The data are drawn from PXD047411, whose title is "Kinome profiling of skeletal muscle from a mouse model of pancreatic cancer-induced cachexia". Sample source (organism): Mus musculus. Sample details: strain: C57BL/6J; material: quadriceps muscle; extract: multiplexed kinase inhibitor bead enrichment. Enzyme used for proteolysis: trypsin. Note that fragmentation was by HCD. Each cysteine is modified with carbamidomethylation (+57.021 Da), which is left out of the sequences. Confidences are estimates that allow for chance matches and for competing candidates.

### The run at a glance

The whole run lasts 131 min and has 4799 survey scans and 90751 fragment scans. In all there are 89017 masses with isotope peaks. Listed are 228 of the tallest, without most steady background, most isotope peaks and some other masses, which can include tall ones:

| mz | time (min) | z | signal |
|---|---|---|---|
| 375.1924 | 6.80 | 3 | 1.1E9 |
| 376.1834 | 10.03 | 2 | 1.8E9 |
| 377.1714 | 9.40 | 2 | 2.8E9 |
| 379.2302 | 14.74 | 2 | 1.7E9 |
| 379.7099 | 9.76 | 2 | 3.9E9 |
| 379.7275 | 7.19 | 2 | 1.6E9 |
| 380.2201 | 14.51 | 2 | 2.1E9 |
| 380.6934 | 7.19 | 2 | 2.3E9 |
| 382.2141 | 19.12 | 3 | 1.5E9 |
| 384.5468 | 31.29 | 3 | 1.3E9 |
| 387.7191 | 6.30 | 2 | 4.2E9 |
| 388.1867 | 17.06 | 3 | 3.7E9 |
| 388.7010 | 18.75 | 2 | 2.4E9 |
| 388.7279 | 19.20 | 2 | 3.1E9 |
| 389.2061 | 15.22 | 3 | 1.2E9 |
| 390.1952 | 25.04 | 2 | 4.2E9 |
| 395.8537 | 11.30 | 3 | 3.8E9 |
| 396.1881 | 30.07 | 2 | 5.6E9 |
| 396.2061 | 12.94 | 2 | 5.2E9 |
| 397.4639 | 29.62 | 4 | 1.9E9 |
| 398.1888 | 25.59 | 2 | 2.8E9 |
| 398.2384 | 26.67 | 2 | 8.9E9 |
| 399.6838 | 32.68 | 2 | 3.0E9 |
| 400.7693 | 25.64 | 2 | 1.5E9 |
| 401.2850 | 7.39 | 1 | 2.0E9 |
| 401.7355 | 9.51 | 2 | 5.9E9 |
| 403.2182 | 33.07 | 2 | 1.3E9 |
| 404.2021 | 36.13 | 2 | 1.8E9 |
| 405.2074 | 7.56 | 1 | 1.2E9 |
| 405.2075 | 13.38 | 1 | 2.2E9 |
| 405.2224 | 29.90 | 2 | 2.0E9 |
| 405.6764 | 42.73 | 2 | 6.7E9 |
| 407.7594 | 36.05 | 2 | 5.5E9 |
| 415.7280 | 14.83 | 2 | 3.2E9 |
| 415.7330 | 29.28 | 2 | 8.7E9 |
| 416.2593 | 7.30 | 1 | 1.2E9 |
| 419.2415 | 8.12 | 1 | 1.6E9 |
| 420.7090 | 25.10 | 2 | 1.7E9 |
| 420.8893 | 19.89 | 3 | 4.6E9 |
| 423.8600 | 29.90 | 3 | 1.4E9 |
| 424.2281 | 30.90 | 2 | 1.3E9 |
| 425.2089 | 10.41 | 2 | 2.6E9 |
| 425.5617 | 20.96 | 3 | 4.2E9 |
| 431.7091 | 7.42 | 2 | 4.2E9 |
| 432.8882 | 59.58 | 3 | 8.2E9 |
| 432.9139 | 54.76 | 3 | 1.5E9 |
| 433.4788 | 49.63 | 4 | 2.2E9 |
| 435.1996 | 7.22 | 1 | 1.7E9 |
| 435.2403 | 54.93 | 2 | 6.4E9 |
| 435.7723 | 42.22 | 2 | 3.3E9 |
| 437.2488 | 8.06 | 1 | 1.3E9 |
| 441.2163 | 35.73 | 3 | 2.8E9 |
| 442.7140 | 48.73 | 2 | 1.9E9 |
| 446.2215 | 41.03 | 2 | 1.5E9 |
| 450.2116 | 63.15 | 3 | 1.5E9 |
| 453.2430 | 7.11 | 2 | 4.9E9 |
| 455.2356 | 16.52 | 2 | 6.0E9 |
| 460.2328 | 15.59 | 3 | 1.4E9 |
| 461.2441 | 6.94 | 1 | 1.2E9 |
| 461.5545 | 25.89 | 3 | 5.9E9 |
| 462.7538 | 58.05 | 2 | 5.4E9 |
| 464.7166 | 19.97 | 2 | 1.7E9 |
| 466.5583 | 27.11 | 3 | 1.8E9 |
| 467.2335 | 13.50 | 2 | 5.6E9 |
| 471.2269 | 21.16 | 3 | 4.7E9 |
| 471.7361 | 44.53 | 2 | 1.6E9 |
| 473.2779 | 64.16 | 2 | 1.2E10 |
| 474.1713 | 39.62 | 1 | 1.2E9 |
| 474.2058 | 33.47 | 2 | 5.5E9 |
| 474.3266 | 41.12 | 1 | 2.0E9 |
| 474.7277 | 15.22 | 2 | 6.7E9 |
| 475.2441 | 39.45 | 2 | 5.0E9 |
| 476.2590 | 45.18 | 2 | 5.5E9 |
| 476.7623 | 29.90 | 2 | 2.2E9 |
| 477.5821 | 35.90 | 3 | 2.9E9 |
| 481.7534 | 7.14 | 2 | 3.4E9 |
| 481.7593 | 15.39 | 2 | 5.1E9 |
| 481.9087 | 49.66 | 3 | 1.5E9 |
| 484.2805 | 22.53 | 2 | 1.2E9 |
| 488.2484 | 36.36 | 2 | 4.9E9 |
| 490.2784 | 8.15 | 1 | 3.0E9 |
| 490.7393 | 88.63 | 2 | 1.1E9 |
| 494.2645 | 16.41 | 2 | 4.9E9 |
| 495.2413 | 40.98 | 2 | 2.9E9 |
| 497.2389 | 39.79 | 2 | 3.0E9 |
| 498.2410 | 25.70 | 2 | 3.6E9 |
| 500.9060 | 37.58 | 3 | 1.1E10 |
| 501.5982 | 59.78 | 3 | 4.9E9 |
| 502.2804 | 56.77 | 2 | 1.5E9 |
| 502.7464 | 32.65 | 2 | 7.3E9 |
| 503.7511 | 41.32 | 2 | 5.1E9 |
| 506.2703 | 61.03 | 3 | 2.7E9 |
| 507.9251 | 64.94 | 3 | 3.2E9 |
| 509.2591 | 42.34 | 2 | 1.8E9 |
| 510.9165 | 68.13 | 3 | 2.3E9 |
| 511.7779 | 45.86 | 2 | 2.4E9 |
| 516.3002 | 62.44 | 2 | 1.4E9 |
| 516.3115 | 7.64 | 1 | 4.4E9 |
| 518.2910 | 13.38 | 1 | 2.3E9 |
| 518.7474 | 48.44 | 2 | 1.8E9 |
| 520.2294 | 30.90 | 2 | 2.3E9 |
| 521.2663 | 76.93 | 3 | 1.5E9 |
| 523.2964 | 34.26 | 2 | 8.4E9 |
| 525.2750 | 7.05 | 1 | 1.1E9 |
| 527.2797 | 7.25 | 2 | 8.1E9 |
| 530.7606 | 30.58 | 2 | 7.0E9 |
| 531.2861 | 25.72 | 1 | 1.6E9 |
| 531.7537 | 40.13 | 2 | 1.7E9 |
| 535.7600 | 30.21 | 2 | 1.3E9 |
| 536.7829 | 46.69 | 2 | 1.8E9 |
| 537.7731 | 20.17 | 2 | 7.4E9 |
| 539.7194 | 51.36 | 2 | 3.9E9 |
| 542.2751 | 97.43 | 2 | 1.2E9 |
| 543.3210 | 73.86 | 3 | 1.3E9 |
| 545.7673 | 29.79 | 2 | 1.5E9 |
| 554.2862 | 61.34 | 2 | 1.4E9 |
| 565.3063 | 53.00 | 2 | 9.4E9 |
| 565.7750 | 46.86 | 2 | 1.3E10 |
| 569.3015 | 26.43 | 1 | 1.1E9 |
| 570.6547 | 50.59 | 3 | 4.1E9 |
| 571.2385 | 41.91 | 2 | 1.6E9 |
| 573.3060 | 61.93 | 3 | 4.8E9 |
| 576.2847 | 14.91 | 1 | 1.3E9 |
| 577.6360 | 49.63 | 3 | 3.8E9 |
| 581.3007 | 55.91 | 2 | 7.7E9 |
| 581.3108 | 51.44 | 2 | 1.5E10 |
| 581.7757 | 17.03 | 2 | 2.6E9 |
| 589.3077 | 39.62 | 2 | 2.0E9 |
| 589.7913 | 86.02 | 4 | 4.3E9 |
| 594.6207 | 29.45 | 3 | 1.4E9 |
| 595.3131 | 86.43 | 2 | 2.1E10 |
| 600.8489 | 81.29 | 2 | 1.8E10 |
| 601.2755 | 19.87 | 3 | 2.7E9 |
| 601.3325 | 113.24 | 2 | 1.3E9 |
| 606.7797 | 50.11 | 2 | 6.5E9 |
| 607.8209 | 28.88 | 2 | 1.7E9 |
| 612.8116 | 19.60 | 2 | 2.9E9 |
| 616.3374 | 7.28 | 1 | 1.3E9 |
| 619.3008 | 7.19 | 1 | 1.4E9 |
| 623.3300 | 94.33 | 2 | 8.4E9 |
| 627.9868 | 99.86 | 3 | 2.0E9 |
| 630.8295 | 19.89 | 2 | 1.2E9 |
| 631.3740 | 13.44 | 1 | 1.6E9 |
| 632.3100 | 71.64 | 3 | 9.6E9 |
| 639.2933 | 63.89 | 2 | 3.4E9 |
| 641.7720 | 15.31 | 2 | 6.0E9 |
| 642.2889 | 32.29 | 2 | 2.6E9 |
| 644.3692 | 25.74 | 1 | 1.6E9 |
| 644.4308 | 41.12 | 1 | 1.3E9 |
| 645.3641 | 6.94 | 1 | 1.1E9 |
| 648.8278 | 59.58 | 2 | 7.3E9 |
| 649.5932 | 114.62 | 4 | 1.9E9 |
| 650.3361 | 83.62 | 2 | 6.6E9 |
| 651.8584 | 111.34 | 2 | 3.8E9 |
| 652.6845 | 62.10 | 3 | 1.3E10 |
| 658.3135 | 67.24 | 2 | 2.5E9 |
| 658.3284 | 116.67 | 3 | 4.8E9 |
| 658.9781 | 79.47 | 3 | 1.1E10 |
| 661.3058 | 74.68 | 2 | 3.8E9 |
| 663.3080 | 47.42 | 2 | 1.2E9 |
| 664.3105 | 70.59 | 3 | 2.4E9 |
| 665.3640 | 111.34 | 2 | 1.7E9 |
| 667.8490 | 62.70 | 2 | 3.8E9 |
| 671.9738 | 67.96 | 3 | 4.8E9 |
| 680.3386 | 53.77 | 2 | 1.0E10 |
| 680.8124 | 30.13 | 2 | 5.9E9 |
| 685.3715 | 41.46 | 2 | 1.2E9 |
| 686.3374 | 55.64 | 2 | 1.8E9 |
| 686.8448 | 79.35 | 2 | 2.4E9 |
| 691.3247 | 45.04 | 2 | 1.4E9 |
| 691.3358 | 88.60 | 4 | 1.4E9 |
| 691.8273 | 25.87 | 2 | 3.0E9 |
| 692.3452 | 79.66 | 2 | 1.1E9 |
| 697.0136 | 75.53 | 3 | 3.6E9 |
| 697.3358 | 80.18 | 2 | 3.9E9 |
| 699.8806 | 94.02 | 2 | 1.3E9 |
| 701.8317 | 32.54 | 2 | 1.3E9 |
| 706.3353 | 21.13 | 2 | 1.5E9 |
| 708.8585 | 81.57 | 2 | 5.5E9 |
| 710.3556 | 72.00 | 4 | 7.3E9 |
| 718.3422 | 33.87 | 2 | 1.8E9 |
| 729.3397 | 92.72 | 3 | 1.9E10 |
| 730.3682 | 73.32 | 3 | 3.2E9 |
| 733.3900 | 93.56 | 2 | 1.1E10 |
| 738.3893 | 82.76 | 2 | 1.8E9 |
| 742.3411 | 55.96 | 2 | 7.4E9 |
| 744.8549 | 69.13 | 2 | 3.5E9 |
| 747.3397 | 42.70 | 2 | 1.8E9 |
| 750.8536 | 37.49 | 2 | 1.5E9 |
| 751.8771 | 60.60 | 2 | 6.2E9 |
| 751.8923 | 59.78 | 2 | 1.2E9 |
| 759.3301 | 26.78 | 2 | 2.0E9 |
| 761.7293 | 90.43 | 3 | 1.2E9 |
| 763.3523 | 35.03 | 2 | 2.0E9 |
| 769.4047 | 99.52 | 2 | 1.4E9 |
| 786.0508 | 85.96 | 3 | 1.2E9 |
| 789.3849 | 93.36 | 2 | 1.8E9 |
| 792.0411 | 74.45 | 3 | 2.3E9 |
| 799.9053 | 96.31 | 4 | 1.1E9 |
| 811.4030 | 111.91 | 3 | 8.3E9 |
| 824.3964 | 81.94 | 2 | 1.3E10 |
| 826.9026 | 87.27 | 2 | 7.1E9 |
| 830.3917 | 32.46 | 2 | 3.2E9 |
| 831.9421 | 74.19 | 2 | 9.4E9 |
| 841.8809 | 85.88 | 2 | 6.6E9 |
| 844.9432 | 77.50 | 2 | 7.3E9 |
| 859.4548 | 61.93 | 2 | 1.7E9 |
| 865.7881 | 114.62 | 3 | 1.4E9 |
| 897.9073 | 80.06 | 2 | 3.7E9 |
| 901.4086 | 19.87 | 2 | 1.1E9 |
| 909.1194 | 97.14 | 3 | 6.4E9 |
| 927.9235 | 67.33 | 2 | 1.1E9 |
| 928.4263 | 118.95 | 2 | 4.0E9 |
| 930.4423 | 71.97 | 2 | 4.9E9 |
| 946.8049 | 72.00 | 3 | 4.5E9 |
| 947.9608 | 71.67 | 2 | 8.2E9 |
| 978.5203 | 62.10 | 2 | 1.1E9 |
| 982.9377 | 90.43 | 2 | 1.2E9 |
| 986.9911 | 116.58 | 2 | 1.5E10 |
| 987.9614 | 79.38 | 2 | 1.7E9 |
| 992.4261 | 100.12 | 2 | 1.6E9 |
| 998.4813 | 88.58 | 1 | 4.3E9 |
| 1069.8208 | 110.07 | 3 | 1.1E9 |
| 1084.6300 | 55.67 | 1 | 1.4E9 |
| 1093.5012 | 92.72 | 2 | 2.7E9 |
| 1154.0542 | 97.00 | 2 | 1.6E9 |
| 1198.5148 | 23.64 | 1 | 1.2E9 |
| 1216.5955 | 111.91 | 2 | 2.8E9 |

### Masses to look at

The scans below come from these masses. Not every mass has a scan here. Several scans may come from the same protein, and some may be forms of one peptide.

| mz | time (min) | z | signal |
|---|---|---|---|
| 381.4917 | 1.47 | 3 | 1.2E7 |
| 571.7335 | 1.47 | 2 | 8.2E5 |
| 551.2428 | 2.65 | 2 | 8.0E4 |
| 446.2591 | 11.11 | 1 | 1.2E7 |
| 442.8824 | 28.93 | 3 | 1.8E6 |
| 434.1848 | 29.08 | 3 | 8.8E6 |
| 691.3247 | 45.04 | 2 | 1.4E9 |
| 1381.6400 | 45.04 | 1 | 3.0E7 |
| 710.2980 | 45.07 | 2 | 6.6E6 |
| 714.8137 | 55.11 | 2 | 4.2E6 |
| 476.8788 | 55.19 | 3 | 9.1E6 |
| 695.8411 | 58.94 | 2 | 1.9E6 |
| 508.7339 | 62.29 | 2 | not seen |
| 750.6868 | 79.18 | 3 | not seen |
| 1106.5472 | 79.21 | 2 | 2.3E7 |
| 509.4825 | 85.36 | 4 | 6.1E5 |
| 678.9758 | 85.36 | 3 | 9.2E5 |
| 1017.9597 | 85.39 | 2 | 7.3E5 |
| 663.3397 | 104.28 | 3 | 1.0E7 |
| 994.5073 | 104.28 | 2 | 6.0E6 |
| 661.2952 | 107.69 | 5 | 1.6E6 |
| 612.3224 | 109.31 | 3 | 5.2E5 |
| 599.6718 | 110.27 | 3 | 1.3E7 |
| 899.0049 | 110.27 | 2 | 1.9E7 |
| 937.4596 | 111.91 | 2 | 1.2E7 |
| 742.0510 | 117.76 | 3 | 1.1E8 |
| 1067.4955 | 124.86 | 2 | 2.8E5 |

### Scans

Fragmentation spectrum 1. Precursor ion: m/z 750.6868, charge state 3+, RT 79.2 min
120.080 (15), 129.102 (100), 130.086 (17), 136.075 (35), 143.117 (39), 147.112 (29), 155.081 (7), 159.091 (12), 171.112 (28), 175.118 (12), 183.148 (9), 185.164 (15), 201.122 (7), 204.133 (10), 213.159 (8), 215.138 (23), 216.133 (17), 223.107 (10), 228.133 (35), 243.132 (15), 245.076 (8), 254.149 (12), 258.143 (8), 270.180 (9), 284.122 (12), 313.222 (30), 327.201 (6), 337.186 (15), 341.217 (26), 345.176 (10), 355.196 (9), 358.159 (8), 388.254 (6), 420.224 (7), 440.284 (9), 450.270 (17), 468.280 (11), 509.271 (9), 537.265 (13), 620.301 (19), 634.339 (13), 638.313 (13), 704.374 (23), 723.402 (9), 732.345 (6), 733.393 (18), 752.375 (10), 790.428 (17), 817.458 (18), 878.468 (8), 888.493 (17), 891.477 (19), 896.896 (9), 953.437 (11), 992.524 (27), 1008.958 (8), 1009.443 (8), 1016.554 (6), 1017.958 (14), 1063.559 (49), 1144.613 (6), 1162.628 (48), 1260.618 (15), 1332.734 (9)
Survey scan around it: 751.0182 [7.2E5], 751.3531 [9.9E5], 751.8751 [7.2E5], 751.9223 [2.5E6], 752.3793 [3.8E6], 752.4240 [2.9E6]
Putative IDs: no peptide assigned

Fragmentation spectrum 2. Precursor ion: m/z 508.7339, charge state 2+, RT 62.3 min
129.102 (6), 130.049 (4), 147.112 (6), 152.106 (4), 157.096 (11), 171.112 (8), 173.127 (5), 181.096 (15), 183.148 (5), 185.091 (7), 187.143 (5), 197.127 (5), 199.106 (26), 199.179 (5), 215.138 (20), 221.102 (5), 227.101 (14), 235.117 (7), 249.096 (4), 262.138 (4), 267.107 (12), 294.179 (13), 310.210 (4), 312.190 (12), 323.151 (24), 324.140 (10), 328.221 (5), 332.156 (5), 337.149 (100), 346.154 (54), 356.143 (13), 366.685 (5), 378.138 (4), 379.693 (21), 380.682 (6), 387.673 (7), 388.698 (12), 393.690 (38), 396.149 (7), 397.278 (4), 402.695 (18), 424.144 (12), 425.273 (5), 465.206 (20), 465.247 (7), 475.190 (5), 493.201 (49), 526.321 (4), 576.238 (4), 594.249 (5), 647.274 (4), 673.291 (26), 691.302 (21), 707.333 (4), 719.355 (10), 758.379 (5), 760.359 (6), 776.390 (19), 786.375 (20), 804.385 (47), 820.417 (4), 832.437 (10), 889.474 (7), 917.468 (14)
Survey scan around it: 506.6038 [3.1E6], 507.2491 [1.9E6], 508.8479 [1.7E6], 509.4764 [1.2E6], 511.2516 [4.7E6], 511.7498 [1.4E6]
Putative IDs:
1) EPTEEQQR (confidence 60%)
Fragment assignments:
b2 +EP: 227.101
a2: 199.106

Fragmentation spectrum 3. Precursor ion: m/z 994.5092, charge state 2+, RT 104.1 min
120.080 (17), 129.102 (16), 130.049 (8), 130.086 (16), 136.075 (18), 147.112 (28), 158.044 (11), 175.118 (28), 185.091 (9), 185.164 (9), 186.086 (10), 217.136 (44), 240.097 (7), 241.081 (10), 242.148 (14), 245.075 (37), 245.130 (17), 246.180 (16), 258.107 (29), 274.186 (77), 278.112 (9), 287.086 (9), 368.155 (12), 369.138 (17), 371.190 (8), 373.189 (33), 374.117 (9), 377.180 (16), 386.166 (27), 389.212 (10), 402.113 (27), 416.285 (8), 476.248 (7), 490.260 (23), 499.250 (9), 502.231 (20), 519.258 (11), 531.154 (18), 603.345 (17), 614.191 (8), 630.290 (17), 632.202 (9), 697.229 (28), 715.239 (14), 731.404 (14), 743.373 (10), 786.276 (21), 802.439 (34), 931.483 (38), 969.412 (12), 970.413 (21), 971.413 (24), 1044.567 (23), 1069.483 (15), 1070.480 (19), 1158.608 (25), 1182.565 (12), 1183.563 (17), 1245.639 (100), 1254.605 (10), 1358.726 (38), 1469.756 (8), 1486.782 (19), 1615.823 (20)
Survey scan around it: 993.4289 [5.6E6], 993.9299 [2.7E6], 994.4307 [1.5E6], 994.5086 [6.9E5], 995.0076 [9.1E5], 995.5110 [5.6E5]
Putative IDs:
1) MIQEQISNLEAQITDVR (confidence 99%)
Fragment assignments:
y1 +R: 175.118
y2 +V: 274.186
y3 +D: 389.212
y4 +T: 490.260
y5 +I: 603.345
y6 +Q: 731.404
y7 +A: 802.439
y8 +E: 931.483
y9 +L: 1044.567
y10 +N: 1158.608
y11 +S: 1245.639
y12 +I: 1358.726
y13 +Q: 1486.782
y14 +E: 1615.823
b2 +MI: 245.130
b3 +Q: 373.189
b4 +E: 502.231
b5 +Q: 630.290
b6 +I: 743.373
y13-NH3: 1469.756
a2: 217.136
int. QE-H2O: 240.097
int. IQ: 242.148
int. QE: 258.107
int. QEQ-H2O: 368.155
int. IQE: 371.190
int. QEQ: 386.166
int. IQEQ: 499.250

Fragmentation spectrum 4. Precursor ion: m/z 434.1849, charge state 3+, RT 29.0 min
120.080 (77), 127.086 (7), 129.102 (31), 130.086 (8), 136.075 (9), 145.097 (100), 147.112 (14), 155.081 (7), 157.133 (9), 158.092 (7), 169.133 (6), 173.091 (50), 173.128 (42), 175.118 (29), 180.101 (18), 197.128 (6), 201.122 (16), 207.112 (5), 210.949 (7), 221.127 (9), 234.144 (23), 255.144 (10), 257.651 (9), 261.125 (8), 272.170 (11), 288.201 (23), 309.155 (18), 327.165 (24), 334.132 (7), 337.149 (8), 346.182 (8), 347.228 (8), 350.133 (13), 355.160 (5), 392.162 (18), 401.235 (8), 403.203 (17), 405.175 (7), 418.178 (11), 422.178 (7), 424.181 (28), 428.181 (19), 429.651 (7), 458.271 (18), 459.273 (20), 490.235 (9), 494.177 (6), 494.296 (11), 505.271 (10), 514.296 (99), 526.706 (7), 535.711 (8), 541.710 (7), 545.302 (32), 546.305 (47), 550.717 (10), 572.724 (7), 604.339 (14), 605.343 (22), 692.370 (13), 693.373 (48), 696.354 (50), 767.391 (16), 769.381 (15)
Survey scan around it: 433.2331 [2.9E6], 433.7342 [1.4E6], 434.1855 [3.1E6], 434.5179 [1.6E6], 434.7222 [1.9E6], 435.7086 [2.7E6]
Putative IDs:
1) SLLEGEGSSGGGGR with a calcium ion in place of two protons (+37.947 Da) (unlocalised) (confidence 40%)
Fragment assignments:
y1 +R: 175.118
y4 +GGG: 346.182
y5 +G: 403.203
y6 +S: 490.235
y10(2+): 429.651
y11(2+) +E: 494.177
y12(2+) +L: 550.717
y13(3+) +L: 405.175
b2 +SL: 201.122
y1-NH3: 158.092
y12-H2O(2+): 541.710
a2: 173.128
precursor-H2O(3+): 428.181

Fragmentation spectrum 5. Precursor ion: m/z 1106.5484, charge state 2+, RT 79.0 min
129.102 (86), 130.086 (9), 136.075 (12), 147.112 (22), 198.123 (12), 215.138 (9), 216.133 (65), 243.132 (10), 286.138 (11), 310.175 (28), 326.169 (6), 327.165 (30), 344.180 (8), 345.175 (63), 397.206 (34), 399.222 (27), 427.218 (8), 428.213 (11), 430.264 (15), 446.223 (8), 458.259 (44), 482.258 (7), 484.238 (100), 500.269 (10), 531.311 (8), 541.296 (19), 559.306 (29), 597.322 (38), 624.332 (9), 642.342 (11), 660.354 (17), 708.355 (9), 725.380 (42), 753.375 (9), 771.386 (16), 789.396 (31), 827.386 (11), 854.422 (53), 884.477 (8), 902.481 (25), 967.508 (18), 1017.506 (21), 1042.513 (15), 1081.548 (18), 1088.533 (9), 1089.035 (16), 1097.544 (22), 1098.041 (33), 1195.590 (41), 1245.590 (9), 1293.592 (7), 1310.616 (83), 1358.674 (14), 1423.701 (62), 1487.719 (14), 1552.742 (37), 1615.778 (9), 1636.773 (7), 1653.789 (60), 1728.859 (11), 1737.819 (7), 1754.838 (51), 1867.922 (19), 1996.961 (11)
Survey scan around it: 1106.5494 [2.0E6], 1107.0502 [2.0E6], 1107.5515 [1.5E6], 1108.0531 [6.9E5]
Putative IDs:
1) SKELTTEIDNNIEQISSYK (confidence 99%)
Fragment assignments:
y1 +K: 147.112
y2 +Y: 310.175
y3 +S: 397.206
y4 +S: 484.238
y5 +I: 597.322
y6 +Q: 725.380
y7 +E: 854.422
y8 +I: 967.508
y9 +N: 1081.548
y10 +N: 1195.590
y11 +D: 1310.616
y12 +I: 1423.701
y13 +E: 1552.742
y14 +T: 1653.789
y15 +T: 1754.838
y16 +L: 1867.922
y17 +E: 1996.961
b2 +SK: 216.133
b3 +E: 345.175
b4 +L: 458.259
b5 +T: 559.306
b6 +T: 660.354
b7 +E: 789.396
b8 +I: 902.481
b9 +D: 1017.506
b11 +NN: 1245.590
b12 +I: 1358.674
b13 +E: 1487.719
b14 +Q: 1615.778
b15 +I: 1728.859
y1-H2O: 129.102
y1-NH3: 130.086
y6-NH3: 708.355
y11-NH3: 1293.592
y14-NH3: 1636.773
y15-NH3: 1737.819
b2-H2O: 198.123
b3-H2O: 327.165
b5-H2O: 541.296
b6-H2O: 642.342
b7-H2O: 771.386
a4: 430.264
a5: 531.311
precursor-H2O(2+): 1097.544
precursor-NH3(2+): 1098.041
int. LT: 215.138
int. EL: 243.132
int. ELT-H2O: 326.169
int. ELT: 344.180
imm(Y): 136.075

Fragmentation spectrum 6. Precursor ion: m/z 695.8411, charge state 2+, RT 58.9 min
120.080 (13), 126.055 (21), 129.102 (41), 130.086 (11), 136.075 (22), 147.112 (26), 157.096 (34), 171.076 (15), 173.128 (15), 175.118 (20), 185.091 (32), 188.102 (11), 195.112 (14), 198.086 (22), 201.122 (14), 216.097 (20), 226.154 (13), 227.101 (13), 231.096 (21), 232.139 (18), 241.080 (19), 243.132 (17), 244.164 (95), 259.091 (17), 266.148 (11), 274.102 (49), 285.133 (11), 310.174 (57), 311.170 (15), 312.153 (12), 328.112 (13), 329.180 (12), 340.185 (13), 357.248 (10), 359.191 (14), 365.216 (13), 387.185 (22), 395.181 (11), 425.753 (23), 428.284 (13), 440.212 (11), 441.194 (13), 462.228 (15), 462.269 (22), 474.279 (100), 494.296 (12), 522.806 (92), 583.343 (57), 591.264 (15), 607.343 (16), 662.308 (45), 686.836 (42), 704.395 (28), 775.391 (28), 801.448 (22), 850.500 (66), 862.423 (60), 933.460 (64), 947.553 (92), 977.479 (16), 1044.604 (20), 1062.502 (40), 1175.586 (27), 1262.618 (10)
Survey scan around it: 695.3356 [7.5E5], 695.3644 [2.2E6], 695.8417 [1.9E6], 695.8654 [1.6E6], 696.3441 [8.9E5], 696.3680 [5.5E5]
Putative IDs:
1) QSLEASLAETEGR (confidence 99%)
Fragment assignments:
y1 +R: 175.118
y2 +G: 232.139
y4 +TE: 462.228
y6 +AE: 662.308
y7 +L: 775.391
y8 +S: 862.423
y9 +A: 933.460
y10 +E: 1062.502
y11 +L: 1175.586
y12 +S: 1262.618
b2 +QS: 216.097
b3 +L: 329.180
b2-H2O: 198.086
b3-H2O: 311.170
b3-NH3: 312.153
b4-H2O: 440.212
b4-NH3: 441.194
a2: 188.102
precursor-H2O(2+): 686.836
Probably co-isolated: EESPPPAVPEIPK (2+, m/z 695.36): y1 147.112, y2 244.164, b2 259.091, y3 357.248, y5 583.343, y8 850.500, y9 947.553, y10 1044.604

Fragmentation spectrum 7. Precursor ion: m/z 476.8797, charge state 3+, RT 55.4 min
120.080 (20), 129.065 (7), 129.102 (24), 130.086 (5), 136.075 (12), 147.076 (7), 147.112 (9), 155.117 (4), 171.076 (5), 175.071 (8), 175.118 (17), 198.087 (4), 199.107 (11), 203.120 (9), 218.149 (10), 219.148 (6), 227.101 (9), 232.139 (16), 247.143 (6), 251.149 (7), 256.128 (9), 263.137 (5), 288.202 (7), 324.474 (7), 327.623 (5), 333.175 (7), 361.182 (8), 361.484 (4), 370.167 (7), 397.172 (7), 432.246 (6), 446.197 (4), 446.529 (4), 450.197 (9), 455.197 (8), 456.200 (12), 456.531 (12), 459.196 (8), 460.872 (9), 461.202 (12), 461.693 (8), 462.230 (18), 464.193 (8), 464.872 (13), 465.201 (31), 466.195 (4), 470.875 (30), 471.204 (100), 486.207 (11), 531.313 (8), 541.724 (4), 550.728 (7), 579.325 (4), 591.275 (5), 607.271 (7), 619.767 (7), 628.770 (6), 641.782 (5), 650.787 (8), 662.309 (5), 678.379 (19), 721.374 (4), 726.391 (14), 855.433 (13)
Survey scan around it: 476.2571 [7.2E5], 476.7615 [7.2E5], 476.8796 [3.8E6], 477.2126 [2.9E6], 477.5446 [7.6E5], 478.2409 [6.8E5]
Compared with scan 6, this peptide measures about 37.95 Da heavier. Shared peaks include that scan's y1, y2, y4 and y6.
Putative IDs:
1) QSLEASLAETEGR plus a calcium ion in place of two protons (+37.947 Da), site not determined (confidence 90%)
Fragment assignments:
y1 +R: 175.118
y2 +G: 232.139
y3 +E: 361.182
y4 +T: 462.230
y5 +E: 591.275
y6 +A: 662.309
y10(2+): 550.728
y11(2+) +L: 607.271
y12(2+) +S: 650.787
y10-H2O(2+): 541.724
y12-H2O(2+): 641.782
b2-H2O: 198.087
precursor-H2O(3+): 470.875
precursor-NH3(3+): 471.204

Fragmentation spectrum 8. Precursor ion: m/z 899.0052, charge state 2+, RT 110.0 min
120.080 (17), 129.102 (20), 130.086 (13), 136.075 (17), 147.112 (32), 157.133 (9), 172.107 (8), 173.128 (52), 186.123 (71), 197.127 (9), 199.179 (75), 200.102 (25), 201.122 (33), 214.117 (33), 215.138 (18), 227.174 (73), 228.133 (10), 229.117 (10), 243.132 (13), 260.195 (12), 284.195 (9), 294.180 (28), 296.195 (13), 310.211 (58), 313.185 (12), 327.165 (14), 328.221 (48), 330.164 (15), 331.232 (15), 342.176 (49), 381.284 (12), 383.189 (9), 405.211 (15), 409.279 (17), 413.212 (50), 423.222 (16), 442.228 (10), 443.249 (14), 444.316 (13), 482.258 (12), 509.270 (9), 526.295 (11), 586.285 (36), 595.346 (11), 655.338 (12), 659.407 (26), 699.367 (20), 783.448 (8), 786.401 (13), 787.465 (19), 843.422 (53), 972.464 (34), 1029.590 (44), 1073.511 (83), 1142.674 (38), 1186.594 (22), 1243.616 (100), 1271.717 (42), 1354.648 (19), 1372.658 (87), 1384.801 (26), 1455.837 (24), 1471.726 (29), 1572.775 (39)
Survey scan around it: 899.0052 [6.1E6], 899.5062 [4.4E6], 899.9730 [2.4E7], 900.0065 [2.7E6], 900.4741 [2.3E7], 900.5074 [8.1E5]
Putative IDs:
1) NVQALEIELQSQLALK (confidence 99%)
Fragment assignments:
y1 +K: 147.112
y2 +L: 260.195
y3 +A: 331.232
y4 +L: 444.316
y6 +SQ: 659.407
y7 +Q: 787.465
y9 +EL: 1029.590
y10 +I: 1142.674
y11 +E: 1271.717
y12 +L: 1384.801
y13 +A: 1455.837
b2 +NV: 214.117
b3 +Q: 342.176
b4 +A: 413.212
b5 +L: 526.295
b6 +E: 655.338
y1-H2O: 129.102
y1-NH3: 130.086
y14-H2O(2+): 783.448
b5-NH3: 509.270
a2: 186.123
int. QAL: 313.185
int. QALE: 442.228
Probably co-isolated: ILTVEGLTEGSLYEFK (2+, m/z 899.97): b2 227.174, y2 294.180, b3 328.221, y3 423.222, y4 586.285, y5 699.367, y6 786.401, y7 843.422, y8 972.464, y9 1073.511, y10 1186.594, y11 1243.616, y12 1372.658, y13 1471.726, y14 1572.775

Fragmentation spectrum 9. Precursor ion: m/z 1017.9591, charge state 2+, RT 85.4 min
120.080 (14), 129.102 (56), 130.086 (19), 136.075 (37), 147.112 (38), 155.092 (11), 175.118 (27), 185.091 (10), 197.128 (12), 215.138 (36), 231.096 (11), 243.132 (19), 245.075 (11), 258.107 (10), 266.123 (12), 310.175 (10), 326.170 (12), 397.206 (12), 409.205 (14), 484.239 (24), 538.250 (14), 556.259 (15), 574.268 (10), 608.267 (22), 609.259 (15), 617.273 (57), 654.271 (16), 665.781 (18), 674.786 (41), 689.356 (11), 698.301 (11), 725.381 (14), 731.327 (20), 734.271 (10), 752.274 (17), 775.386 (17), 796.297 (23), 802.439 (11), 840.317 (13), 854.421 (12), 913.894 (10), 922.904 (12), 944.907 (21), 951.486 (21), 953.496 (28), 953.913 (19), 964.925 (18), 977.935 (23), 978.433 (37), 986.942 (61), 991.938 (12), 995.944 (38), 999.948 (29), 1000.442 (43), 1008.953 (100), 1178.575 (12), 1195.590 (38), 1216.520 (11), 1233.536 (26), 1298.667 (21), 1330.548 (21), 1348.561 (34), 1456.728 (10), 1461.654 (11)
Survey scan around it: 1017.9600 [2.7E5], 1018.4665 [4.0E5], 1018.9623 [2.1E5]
Relative to scan 5, this peptide measures about 177.18 Da lighter. The peaks in common include scan 5's y1, y2, y3, y4, y6, y7 and y10.
Putative IDs:
1) ELTTEIDNNIEQISSYK with a calcium ion in place of two protons (+37.947 Da) (unlocalised) (confidence 90%)
Fragment assignments:
y1 +K: 147.112
y2 +Y: 310.175
y3 +S: 397.206
y4 +S: 484.239
y6 +QI: 725.381
y7 +E: 854.421
y10 +NNI: 1195.590
y11 +D(ca): 1348.561
y11(2+): 674.786
y12 +I: 1461.654
y12(2+): 731.327
b2 +EL: 243.132
b5 +TTE: 574.268
y1-H2O: 129.102
y1-NH3: 130.086
y11-H2O: 1330.548
y11-H2O(2+): 665.781
b3-H2O: 326.170
b5-H2O: 556.259
a2: 215.138
precursor-H2O(2+): 1008.953
imm(Y): 136.075

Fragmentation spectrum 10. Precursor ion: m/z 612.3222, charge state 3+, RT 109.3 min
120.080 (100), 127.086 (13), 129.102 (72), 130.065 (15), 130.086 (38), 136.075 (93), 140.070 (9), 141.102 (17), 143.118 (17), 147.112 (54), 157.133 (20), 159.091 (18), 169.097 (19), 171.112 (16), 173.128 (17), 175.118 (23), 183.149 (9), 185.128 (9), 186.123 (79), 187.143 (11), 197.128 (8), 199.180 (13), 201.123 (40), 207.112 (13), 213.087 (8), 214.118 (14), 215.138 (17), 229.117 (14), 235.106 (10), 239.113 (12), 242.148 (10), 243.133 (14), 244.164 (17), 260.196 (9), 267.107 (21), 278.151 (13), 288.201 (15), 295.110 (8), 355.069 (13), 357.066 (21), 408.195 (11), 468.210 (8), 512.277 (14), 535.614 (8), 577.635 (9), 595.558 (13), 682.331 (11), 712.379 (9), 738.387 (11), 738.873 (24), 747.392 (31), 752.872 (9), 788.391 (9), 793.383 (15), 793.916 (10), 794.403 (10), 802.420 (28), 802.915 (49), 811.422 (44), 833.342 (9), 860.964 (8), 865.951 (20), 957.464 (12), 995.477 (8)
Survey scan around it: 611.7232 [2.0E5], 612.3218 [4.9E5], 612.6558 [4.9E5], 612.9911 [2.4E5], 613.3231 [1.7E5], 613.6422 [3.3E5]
Putative IDs:
1) NVQALEIELQSQLALK with a calcium ion in place of two protons (+37.947 Da) (unlocalised) (confidence 30%)
Fragment assignments:
y1 +K: 147.112
y2 +L: 260.196
y13(2+): 747.392
y14(2+) +Q: 811.422
y15(2+) +V: 860.964
b2 +NV: 214.118
y1-H2O: 129.102
y1-NH3: 130.086
y13-H2O(2+): 738.387
y14-H2O(2+): 802.420
y14-NH3(2+): 802.915
a2: 186.123

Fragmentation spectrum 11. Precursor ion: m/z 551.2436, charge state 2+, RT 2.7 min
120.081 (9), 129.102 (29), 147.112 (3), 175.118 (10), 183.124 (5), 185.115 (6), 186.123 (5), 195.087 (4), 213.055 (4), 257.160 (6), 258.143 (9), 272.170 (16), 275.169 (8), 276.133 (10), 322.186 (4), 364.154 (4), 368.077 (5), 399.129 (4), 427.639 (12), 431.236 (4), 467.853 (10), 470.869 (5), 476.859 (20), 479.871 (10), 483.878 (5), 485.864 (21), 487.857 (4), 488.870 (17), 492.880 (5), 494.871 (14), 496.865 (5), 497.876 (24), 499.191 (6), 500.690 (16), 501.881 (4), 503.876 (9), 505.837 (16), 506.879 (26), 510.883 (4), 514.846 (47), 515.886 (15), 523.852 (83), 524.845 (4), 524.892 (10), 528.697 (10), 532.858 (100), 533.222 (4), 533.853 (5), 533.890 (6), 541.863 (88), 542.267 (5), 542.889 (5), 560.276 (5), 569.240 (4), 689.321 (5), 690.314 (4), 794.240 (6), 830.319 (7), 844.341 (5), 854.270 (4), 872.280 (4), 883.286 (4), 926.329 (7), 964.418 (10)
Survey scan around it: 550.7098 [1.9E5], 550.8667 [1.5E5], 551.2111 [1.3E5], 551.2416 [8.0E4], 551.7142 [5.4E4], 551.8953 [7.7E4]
Putative IDs: no reliable match

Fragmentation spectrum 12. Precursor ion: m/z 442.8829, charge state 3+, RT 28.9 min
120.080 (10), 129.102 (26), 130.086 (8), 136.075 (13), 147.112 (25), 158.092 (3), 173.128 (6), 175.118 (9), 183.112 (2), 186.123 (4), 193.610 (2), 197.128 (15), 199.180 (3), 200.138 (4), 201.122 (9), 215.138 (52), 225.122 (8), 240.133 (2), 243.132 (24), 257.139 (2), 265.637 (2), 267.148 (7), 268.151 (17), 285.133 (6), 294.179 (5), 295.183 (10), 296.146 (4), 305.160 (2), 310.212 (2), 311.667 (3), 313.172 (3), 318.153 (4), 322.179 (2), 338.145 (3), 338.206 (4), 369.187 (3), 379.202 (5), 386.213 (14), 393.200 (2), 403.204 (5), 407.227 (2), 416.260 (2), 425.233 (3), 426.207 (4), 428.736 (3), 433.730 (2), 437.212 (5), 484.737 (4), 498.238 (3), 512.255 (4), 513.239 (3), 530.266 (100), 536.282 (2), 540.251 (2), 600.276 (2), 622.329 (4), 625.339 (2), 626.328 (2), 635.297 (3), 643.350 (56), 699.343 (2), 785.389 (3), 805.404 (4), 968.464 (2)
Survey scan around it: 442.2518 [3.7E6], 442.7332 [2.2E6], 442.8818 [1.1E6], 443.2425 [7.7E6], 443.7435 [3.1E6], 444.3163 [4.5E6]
Putative IDs:
1) MNLYGLHEGHR (confidence 90%)
Fragment assignments:
y1 +R: 175.118
y4 +EGH: 498.238
y5 +H: 635.297
y5(2+): 318.153
y7 +GL: 805.404
y7(2+): 403.204
y8 +Y: 968.464
y8(2+): 484.737
y1-NH3: 158.092
imm(Y): 136.075

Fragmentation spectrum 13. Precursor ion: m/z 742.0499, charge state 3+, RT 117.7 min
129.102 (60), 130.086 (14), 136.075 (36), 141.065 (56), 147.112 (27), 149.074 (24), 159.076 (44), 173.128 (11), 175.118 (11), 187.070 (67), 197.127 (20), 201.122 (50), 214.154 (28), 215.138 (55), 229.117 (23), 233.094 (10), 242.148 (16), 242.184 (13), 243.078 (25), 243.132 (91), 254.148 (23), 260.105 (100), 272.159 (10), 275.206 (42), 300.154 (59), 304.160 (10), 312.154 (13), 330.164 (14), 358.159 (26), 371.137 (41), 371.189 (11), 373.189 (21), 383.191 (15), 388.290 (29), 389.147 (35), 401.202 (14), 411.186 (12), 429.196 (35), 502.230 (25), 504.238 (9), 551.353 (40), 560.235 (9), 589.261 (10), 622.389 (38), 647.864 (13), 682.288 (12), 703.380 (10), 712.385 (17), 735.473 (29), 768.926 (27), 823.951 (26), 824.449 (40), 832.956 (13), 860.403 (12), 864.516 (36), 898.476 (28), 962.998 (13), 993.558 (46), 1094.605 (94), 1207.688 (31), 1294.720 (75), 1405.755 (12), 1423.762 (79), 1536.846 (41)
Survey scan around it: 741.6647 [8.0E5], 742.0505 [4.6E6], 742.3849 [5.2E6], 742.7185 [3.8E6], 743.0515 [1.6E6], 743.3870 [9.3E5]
Putative IDs:
1) ADLEMQIESLTEELAYLKK (confidence 99%)
Fragment assignments:
y1 +K: 147.112
y2 +K: 275.206
y3 +L: 388.290
y4 +Y: 551.353
y5 +A: 622.389
y6 +L: 735.473
y7 +E: 864.516
y8 +E: 993.558
y9 +T: 1094.605
y10 +L: 1207.688
y11 +S: 1294.720
y11(2+): 647.864
y12 +E: 1423.762
y12(2+): 712.385
y13 +I: 1536.846
y13(2+): 768.926
y14(2+) +Q: 832.956
y15(2+) +M: 898.476
y16(2+) +E: 962.998
b2 +AD: 187.070
b3 +L: 300.154
b4 +E: 429.196
b5 +M: 560.235
y1-H2O: 129.102
y1-NH3: 130.086
y12-H2O: 1405.755
y12-H2O(2+): 703.380
y14-H2O(2+): 823.951
y14-NH3(2+): 824.449
b4-H2O: 411.186
a2: 159.076
a3: 272.159
a4: 401.202
int. SL-CO: 173.128
int. LT-H2O: 197.127
int. SL: 201.122
int. QI-CO: 214.154
int. LT: 215.138
int. DL: 229.117
int. QI: 242.148
int. LK: 242.184
int. LE: 243.132
int. MQ: 260.105
int. IES-H2O: 312.154
int. IES: 330.164
int. DLE: 358.159
int. EMQ-H2O: 371.137
int. QIE: 371.189
int. MQI: 373.189
int. EMQ: 389.147
int. LEMQ: 502.230
imm(Y): 136.075

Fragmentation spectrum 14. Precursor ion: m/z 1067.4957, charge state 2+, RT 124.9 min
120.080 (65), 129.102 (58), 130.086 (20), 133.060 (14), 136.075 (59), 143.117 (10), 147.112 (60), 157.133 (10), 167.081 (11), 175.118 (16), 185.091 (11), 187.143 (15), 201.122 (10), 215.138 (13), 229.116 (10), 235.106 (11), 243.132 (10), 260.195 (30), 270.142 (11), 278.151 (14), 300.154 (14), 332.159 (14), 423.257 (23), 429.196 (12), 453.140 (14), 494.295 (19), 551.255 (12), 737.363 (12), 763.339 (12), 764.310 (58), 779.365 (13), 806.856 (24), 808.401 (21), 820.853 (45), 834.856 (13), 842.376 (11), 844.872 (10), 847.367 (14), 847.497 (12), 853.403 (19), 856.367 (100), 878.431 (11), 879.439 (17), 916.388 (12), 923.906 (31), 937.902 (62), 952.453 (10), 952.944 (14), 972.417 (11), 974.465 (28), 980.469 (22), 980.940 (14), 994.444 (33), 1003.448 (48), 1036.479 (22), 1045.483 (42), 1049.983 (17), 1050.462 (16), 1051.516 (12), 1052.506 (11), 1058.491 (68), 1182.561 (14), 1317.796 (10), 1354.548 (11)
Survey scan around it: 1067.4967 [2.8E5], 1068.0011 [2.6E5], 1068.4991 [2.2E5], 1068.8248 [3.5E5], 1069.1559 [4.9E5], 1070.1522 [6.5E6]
Putative IDs:
1) ADLEMQIESLTEELAYLK and a calcium ion in place of two protons (+37.947 Da), position not fixed by the fragments (confidence 40%)
Fragment assignments:
y1 +K: 147.112
y2 +L: 260.195
y3 +Y: 423.257
y4 +A: 494.295
y14(2+): 853.403
y16(2+) +LE: 974.465
b3 +ADL: 300.154
b4 +E: 429.196
y1-H2O: 129.102
y1-NH3: 130.086
y13-NH3(2+): 779.365
precursor-H2O(2+): 1058.491
imm(Y): 136.075

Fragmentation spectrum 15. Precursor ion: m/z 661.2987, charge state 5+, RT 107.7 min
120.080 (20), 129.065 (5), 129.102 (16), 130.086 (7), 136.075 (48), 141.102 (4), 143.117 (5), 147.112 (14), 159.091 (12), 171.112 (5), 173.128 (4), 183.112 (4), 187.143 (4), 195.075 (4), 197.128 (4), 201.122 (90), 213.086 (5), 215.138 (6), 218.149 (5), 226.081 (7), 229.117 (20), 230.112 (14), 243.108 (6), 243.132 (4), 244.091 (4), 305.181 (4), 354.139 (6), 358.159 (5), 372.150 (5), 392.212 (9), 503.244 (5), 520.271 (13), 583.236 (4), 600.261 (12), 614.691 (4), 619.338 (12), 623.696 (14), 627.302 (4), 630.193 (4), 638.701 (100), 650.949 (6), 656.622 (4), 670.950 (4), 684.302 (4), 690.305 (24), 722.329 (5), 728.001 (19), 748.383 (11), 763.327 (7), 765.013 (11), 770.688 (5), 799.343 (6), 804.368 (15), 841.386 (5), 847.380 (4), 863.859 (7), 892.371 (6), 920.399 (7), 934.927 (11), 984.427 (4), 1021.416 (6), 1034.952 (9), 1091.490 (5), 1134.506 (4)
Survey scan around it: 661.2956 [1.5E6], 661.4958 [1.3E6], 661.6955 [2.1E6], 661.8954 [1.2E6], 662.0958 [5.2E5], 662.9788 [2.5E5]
Putative IDs:
1) DIENQYETQITQIEHEVSSSGQEVQSSAK, carrying a potassium ion in place of a proton (+37.956 Da) at an undetermined site (confidence 90%)
Fragment assignments:
y1 +K: 147.112
y2 +A: 218.149
y3 +S: 305.181
y4 +S: 392.212
y5 +Q: 520.271
y6 +V: 619.338
y7 +E: 748.383
y15(2+): 799.343
y16(2+) +E: 863.859
y17(2+) +I: 920.399
y18(2+) +Q: 984.427
y18(3+): 656.622
y19(2+) +T: 1034.952
y19(3+): 690.305
y20(2+) +I: 1091.490
y20(3+): 728.001
y21(3+) +Q: 770.688
y22(3+) +T: 804.368
y23(3+) +E: 847.380
b2 +DI: 229.117
b3 +E: 358.159
b5 +NQ: 600.261
b6 +Y: 763.327
b7 +E: 892.371
y1-H2O: 129.102
y1-NH3: 130.086
y5-NH3: 503.244
b5-NH3: 583.236
a2: 201.122
int. IT-CO: 187.143
int. IT-H2O: 197.128
int. IT: 215.138
int. EN-H2O: 226.081
int. TQ: 230.112
int. NQ: 243.108
int. IE: 243.132
int. EN: 244.091
int. ENQ-H2O: 354.139
int. ENQ: 372.150
imm(Y): 136.075

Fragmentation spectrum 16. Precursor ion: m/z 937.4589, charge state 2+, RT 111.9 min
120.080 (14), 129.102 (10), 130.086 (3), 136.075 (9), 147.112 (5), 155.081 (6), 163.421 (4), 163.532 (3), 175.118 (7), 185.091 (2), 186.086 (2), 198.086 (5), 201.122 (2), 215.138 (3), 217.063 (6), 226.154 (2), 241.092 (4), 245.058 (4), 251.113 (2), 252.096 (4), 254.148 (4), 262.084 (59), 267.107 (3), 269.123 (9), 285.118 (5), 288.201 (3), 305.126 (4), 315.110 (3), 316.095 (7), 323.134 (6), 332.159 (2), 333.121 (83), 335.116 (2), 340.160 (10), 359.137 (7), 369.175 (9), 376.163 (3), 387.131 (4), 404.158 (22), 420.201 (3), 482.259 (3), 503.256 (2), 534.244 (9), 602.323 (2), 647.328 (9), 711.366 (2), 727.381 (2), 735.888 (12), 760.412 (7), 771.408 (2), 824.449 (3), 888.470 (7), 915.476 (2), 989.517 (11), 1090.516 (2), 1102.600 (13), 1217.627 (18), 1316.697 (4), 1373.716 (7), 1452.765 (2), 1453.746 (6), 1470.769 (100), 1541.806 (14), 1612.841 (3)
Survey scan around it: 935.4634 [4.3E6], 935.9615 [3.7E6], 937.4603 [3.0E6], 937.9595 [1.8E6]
Putative IDs:
1) M(ox)NAAPGVDLTQLLNNMR (confidence 99%)
Fragment assignments:
y1 +R: 175.118
y3 +NM: 420.201
y4 +N: 534.244
y5 +L: 647.328
y6 +L: 760.412
y7 +Q: 888.470
y8 +T: 989.517
y9 +L: 1102.600
y10 +D: 1217.627
y11 +V: 1316.697
y12 +G: 1373.716
y13 +P: 1470.769
y13(2+): 735.888
y14 +A: 1541.806
y14(2+): 771.408
y15 +A: 1612.841
b2 +M(ox)N: 262.084
b3 +A: 333.121
b4 +A: 404.158
y13-H2O: 1452.765
y13-NH3: 1453.746
y13-NH3(2+): 727.381
b2-CH4SO: 198.086
b2-NH3: 245.058
b3-CH4SO: 269.123
b3-H2O: 315.110
b3-NH3: 316.095
b4-CH4SO: 340.160
b4-NH3: 387.131
a3: 305.126
a4: 376.163
int. PG: 155.081
int. NA: 186.086
int. LT: 215.138
int. PGV: 254.148
int. PGVD: 369.175
int. PGVDL: 482.259

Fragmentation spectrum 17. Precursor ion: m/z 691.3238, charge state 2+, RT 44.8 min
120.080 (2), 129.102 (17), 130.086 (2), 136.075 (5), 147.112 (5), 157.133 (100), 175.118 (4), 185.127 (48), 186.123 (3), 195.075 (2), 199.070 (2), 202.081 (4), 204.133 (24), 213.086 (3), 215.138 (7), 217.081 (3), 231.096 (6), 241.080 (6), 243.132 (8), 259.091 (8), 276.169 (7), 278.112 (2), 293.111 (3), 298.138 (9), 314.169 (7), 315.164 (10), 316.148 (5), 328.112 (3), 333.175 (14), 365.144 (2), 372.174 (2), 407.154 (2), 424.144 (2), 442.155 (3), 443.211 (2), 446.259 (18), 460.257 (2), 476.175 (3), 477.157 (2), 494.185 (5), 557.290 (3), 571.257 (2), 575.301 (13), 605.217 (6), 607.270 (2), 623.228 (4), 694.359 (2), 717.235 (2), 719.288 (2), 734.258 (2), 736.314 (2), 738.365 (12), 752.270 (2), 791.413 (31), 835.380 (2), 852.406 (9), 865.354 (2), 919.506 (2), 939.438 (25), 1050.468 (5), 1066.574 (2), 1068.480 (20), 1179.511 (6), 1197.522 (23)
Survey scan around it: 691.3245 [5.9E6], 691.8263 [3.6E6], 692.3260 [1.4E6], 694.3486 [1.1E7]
Putative IDs:
1) ALEESNYELEGK (confidence 99%)
Fragment assignments:
y1 +K: 147.112
y2 +G: 204.133
y3 +E: 333.175
y4 +L: 446.259
y5 +E: 575.301
y6 +Y: 738.365
y7 +N: 852.406
y8 +S: 939.438
y9 +E: 1068.480
y10 +E: 1197.522
b2 +AL: 185.127
b3 +E: 314.169
b4 +E: 443.211
y1-H2O: 129.102
y1-NH3: 130.086
y2-H2O: 186.123
y3-H2O: 315.164
y3-NH3: 316.148
y5-H2O: 557.290
y7-NH3: 835.380
y9-H2O: 1050.468
y10-H2O: 1179.511
a2: 157.133
int. ES-H2O: 199.070
int. SN: 202.081
int. LE-CO: 215.138
int. ES: 217.081
int. EE-CO: 231.096
int. EE-H2O: 241.080
int. LE: 243.132
int. EE: 259.091
int. NY: 278.112
int. YE: 293.111
int. SNY: 365.144
int. LEE: 372.174
int. NYE: 407.154
int. ESNY: 494.185
imm(Y): 136.075

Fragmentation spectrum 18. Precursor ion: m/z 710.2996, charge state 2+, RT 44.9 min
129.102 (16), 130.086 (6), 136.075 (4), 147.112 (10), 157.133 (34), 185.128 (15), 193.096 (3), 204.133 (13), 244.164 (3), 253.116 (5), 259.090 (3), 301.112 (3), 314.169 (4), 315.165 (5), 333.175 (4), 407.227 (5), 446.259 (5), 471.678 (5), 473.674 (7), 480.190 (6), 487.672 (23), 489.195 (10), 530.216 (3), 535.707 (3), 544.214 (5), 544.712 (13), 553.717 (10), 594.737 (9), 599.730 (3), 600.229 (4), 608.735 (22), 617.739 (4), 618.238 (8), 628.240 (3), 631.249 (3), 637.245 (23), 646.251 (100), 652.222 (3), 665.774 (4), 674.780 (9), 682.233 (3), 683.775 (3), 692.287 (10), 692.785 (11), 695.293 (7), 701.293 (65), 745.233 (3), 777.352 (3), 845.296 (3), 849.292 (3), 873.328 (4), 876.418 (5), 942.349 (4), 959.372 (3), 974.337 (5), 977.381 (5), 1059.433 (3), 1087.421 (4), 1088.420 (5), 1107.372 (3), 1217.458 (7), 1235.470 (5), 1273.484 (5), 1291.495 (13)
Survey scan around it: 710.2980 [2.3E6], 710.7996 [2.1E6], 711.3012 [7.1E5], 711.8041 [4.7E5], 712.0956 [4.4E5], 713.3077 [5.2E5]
Putative IDs: no peptide assigned

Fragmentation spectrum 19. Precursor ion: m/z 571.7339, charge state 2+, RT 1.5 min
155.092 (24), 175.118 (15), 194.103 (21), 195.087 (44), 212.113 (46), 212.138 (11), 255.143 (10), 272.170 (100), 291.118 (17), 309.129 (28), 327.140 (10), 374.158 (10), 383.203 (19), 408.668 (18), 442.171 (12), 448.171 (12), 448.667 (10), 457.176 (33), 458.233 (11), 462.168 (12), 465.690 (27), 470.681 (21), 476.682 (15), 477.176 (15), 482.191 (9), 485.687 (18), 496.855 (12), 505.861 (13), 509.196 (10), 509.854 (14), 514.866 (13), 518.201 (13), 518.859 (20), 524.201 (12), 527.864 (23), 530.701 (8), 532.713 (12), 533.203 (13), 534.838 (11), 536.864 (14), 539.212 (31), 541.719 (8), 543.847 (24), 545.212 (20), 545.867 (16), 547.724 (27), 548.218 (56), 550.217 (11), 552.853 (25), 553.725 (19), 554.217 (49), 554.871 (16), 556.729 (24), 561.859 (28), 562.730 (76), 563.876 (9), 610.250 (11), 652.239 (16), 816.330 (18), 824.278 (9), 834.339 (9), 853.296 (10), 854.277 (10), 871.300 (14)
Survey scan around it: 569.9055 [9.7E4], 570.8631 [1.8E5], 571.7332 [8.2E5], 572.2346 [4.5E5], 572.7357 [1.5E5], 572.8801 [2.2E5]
Putative IDs:
1) HGNSHQGEPR with an aluminium ion in place of three protons (+23.958 Da) (unlocalised) (confidence 90%)
Fragment assignments:
y1 +R: 175.118
y2 +P: 272.170
y4 +GE(al): 482.191
y5 +Q: 610.250
y6(2+) +H: 374.158
y7 +S: 834.339
b2 +HG: 195.087
b3 +N: 309.129
b8: 871.300
y2-NH3: 255.143
y7-H2O: 816.330
y7-H2O(2+): 408.668
y8-H2O(2+): 465.690
b3-H2O: 291.118
b8-NH3: 854.277
precursor-H2O(2+): 562.730

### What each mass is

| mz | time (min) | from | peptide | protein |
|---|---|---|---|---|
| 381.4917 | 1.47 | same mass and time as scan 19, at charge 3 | HGNSHQGEPR with an aluminium ion in place of three protons (+23.958 Da); the site is not settled | KRT10 of Homo sapiens (or a close relative), a contaminant |
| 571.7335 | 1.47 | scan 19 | HGNSHQGEPR with an aluminium ion in place of three protons (+23.958 Da); the site is not settled | KRT10 of Homo sapiens (or a close relative), a contaminant |
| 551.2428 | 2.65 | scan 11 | unknown | - |
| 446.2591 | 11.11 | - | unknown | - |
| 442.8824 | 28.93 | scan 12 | MNLYGLHEGHR | Tnxb |
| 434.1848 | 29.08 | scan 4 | SLLEGEGSSGGGGR, carrying a calcium ion in place of two protons (+37.947 Da) at an undetermined site (only a guess) | KRT10 of Homo sapiens (or a close relative), a contaminant, if the peptide is right |
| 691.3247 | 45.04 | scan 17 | ALEESNYELEGK | KRT10 of Homo sapiens (or a close relative), a contaminant |
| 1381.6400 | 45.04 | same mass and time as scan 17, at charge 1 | ALEESNYELEGK | KRT10 of Homo sapiens (or a close relative), a contaminant |
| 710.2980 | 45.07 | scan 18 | unknown | - |
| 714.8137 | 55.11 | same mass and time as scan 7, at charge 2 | QSLEASLAETEGR, carrying a calcium ion in place of two protons (+37.947 Da) at an undetermined site | KRT10 of Homo sapiens (or a close relative), a contaminant |
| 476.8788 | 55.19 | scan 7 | QSLEASLAETEGR with a calcium ion in place of two protons (+37.947 Da) (unlocalised) | KRT10 of Homo sapiens (or a close relative), a contaminant |
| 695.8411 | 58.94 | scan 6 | QSLEASLAETEGR | KRT10 of Homo sapiens (or a close relative), a contaminant |
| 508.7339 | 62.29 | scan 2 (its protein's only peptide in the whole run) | EPTEEQQR (uncertain) | Adgra3, if the peptide is right (rests on one peptide) |
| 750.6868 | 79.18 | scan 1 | unknown | - |
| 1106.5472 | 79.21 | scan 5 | SKELTTEIDNNIEQISSYK | KRT10 of Homo sapiens (or a close relative), a contaminant |
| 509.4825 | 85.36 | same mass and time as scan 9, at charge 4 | ELTTEIDNNIEQISSYK with a calcium ion in place of two protons (+37.947 Da); the site is not settled | KRT10 of Homo sapiens (or a close relative), a contaminant |
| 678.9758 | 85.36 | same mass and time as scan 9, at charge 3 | ELTTEIDNNIEQISSYK + a calcium ion in place of two protons (+37.947 Da) (site open) | KRT10 of Homo sapiens (or a close relative), a contaminant |
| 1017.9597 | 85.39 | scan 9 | ELTTEIDNNIEQISSYK with a calcium ion in place of two protons (+37.947 Da) (unlocalised) | KRT10 of Homo sapiens (or a close relative), a contaminant |
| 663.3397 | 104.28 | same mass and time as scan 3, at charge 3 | MIQEQISNLEAQITDVR | KRT9 of Homo sapiens (or a close relative), a contaminant |
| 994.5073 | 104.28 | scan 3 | MIQEQISNLEAQITDVR | KRT9 of Homo sapiens (or a close relative), a contaminant |
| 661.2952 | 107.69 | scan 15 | DIENQYETQITQIEHEVSSSGQEVQSSAK plus a potassium ion in place of a proton (+37.956 Da), site not determined | KRT9 of Homo sapiens (or a close relative), a contaminant |
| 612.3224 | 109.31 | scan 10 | NVQALEIELQSQLALK with a calcium ion in place of two protons (+37.947 Da) (unlocalised) (only a guess) | KRT10 of Homo sapiens (or a close relative), a contaminant, if the peptide is right |
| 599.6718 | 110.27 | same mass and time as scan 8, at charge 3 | NVQALEIELQSQLALK | KRT10 of Homo sapiens (or a close relative), a contaminant |
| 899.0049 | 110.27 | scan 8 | NVQALEIELQSQLALK | KRT10 of Homo sapiens (or a close relative), a contaminant |
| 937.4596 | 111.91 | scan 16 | M(ox)NAAPGVDLTQLLNNMR | KRT10 of Homo sapiens (or a close relative), a contaminant |
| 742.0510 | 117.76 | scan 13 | ADLEMQIESLTEELAYLKK | KRT10 of Homo sapiens (or a close relative), a contaminant |
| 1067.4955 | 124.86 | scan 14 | ADLEMQIESLTEELAYLK with a calcium ion in place of two protons (+37.947 Da) (unlocalised) (only a guess) | KRT10 of Homo sapiens (or a close relative), a contaminant, if the peptide is right |

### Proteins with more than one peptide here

- Scans 3 and 15: 2 peptides of Keratin, type I cytoskeletal 9 (KRT9, P35527, Homo sapiens), a common contaminant. These scans cover residues 340-368 and 411-427 of its 623 residues.
- Scans 5, 6, 7, 8, 9, 13, 16, 17 and 19: 8 peptides of Keratin, type I cytoskeletal 10 (KRT10, P13645, Homo sapiens), a common contaminant. These scans cover residues 166-177, 185-194, 267-285, 306-322, 344-362 and 371-399 of its 584 residues. Scans 4, 10 and 14 may belong here too.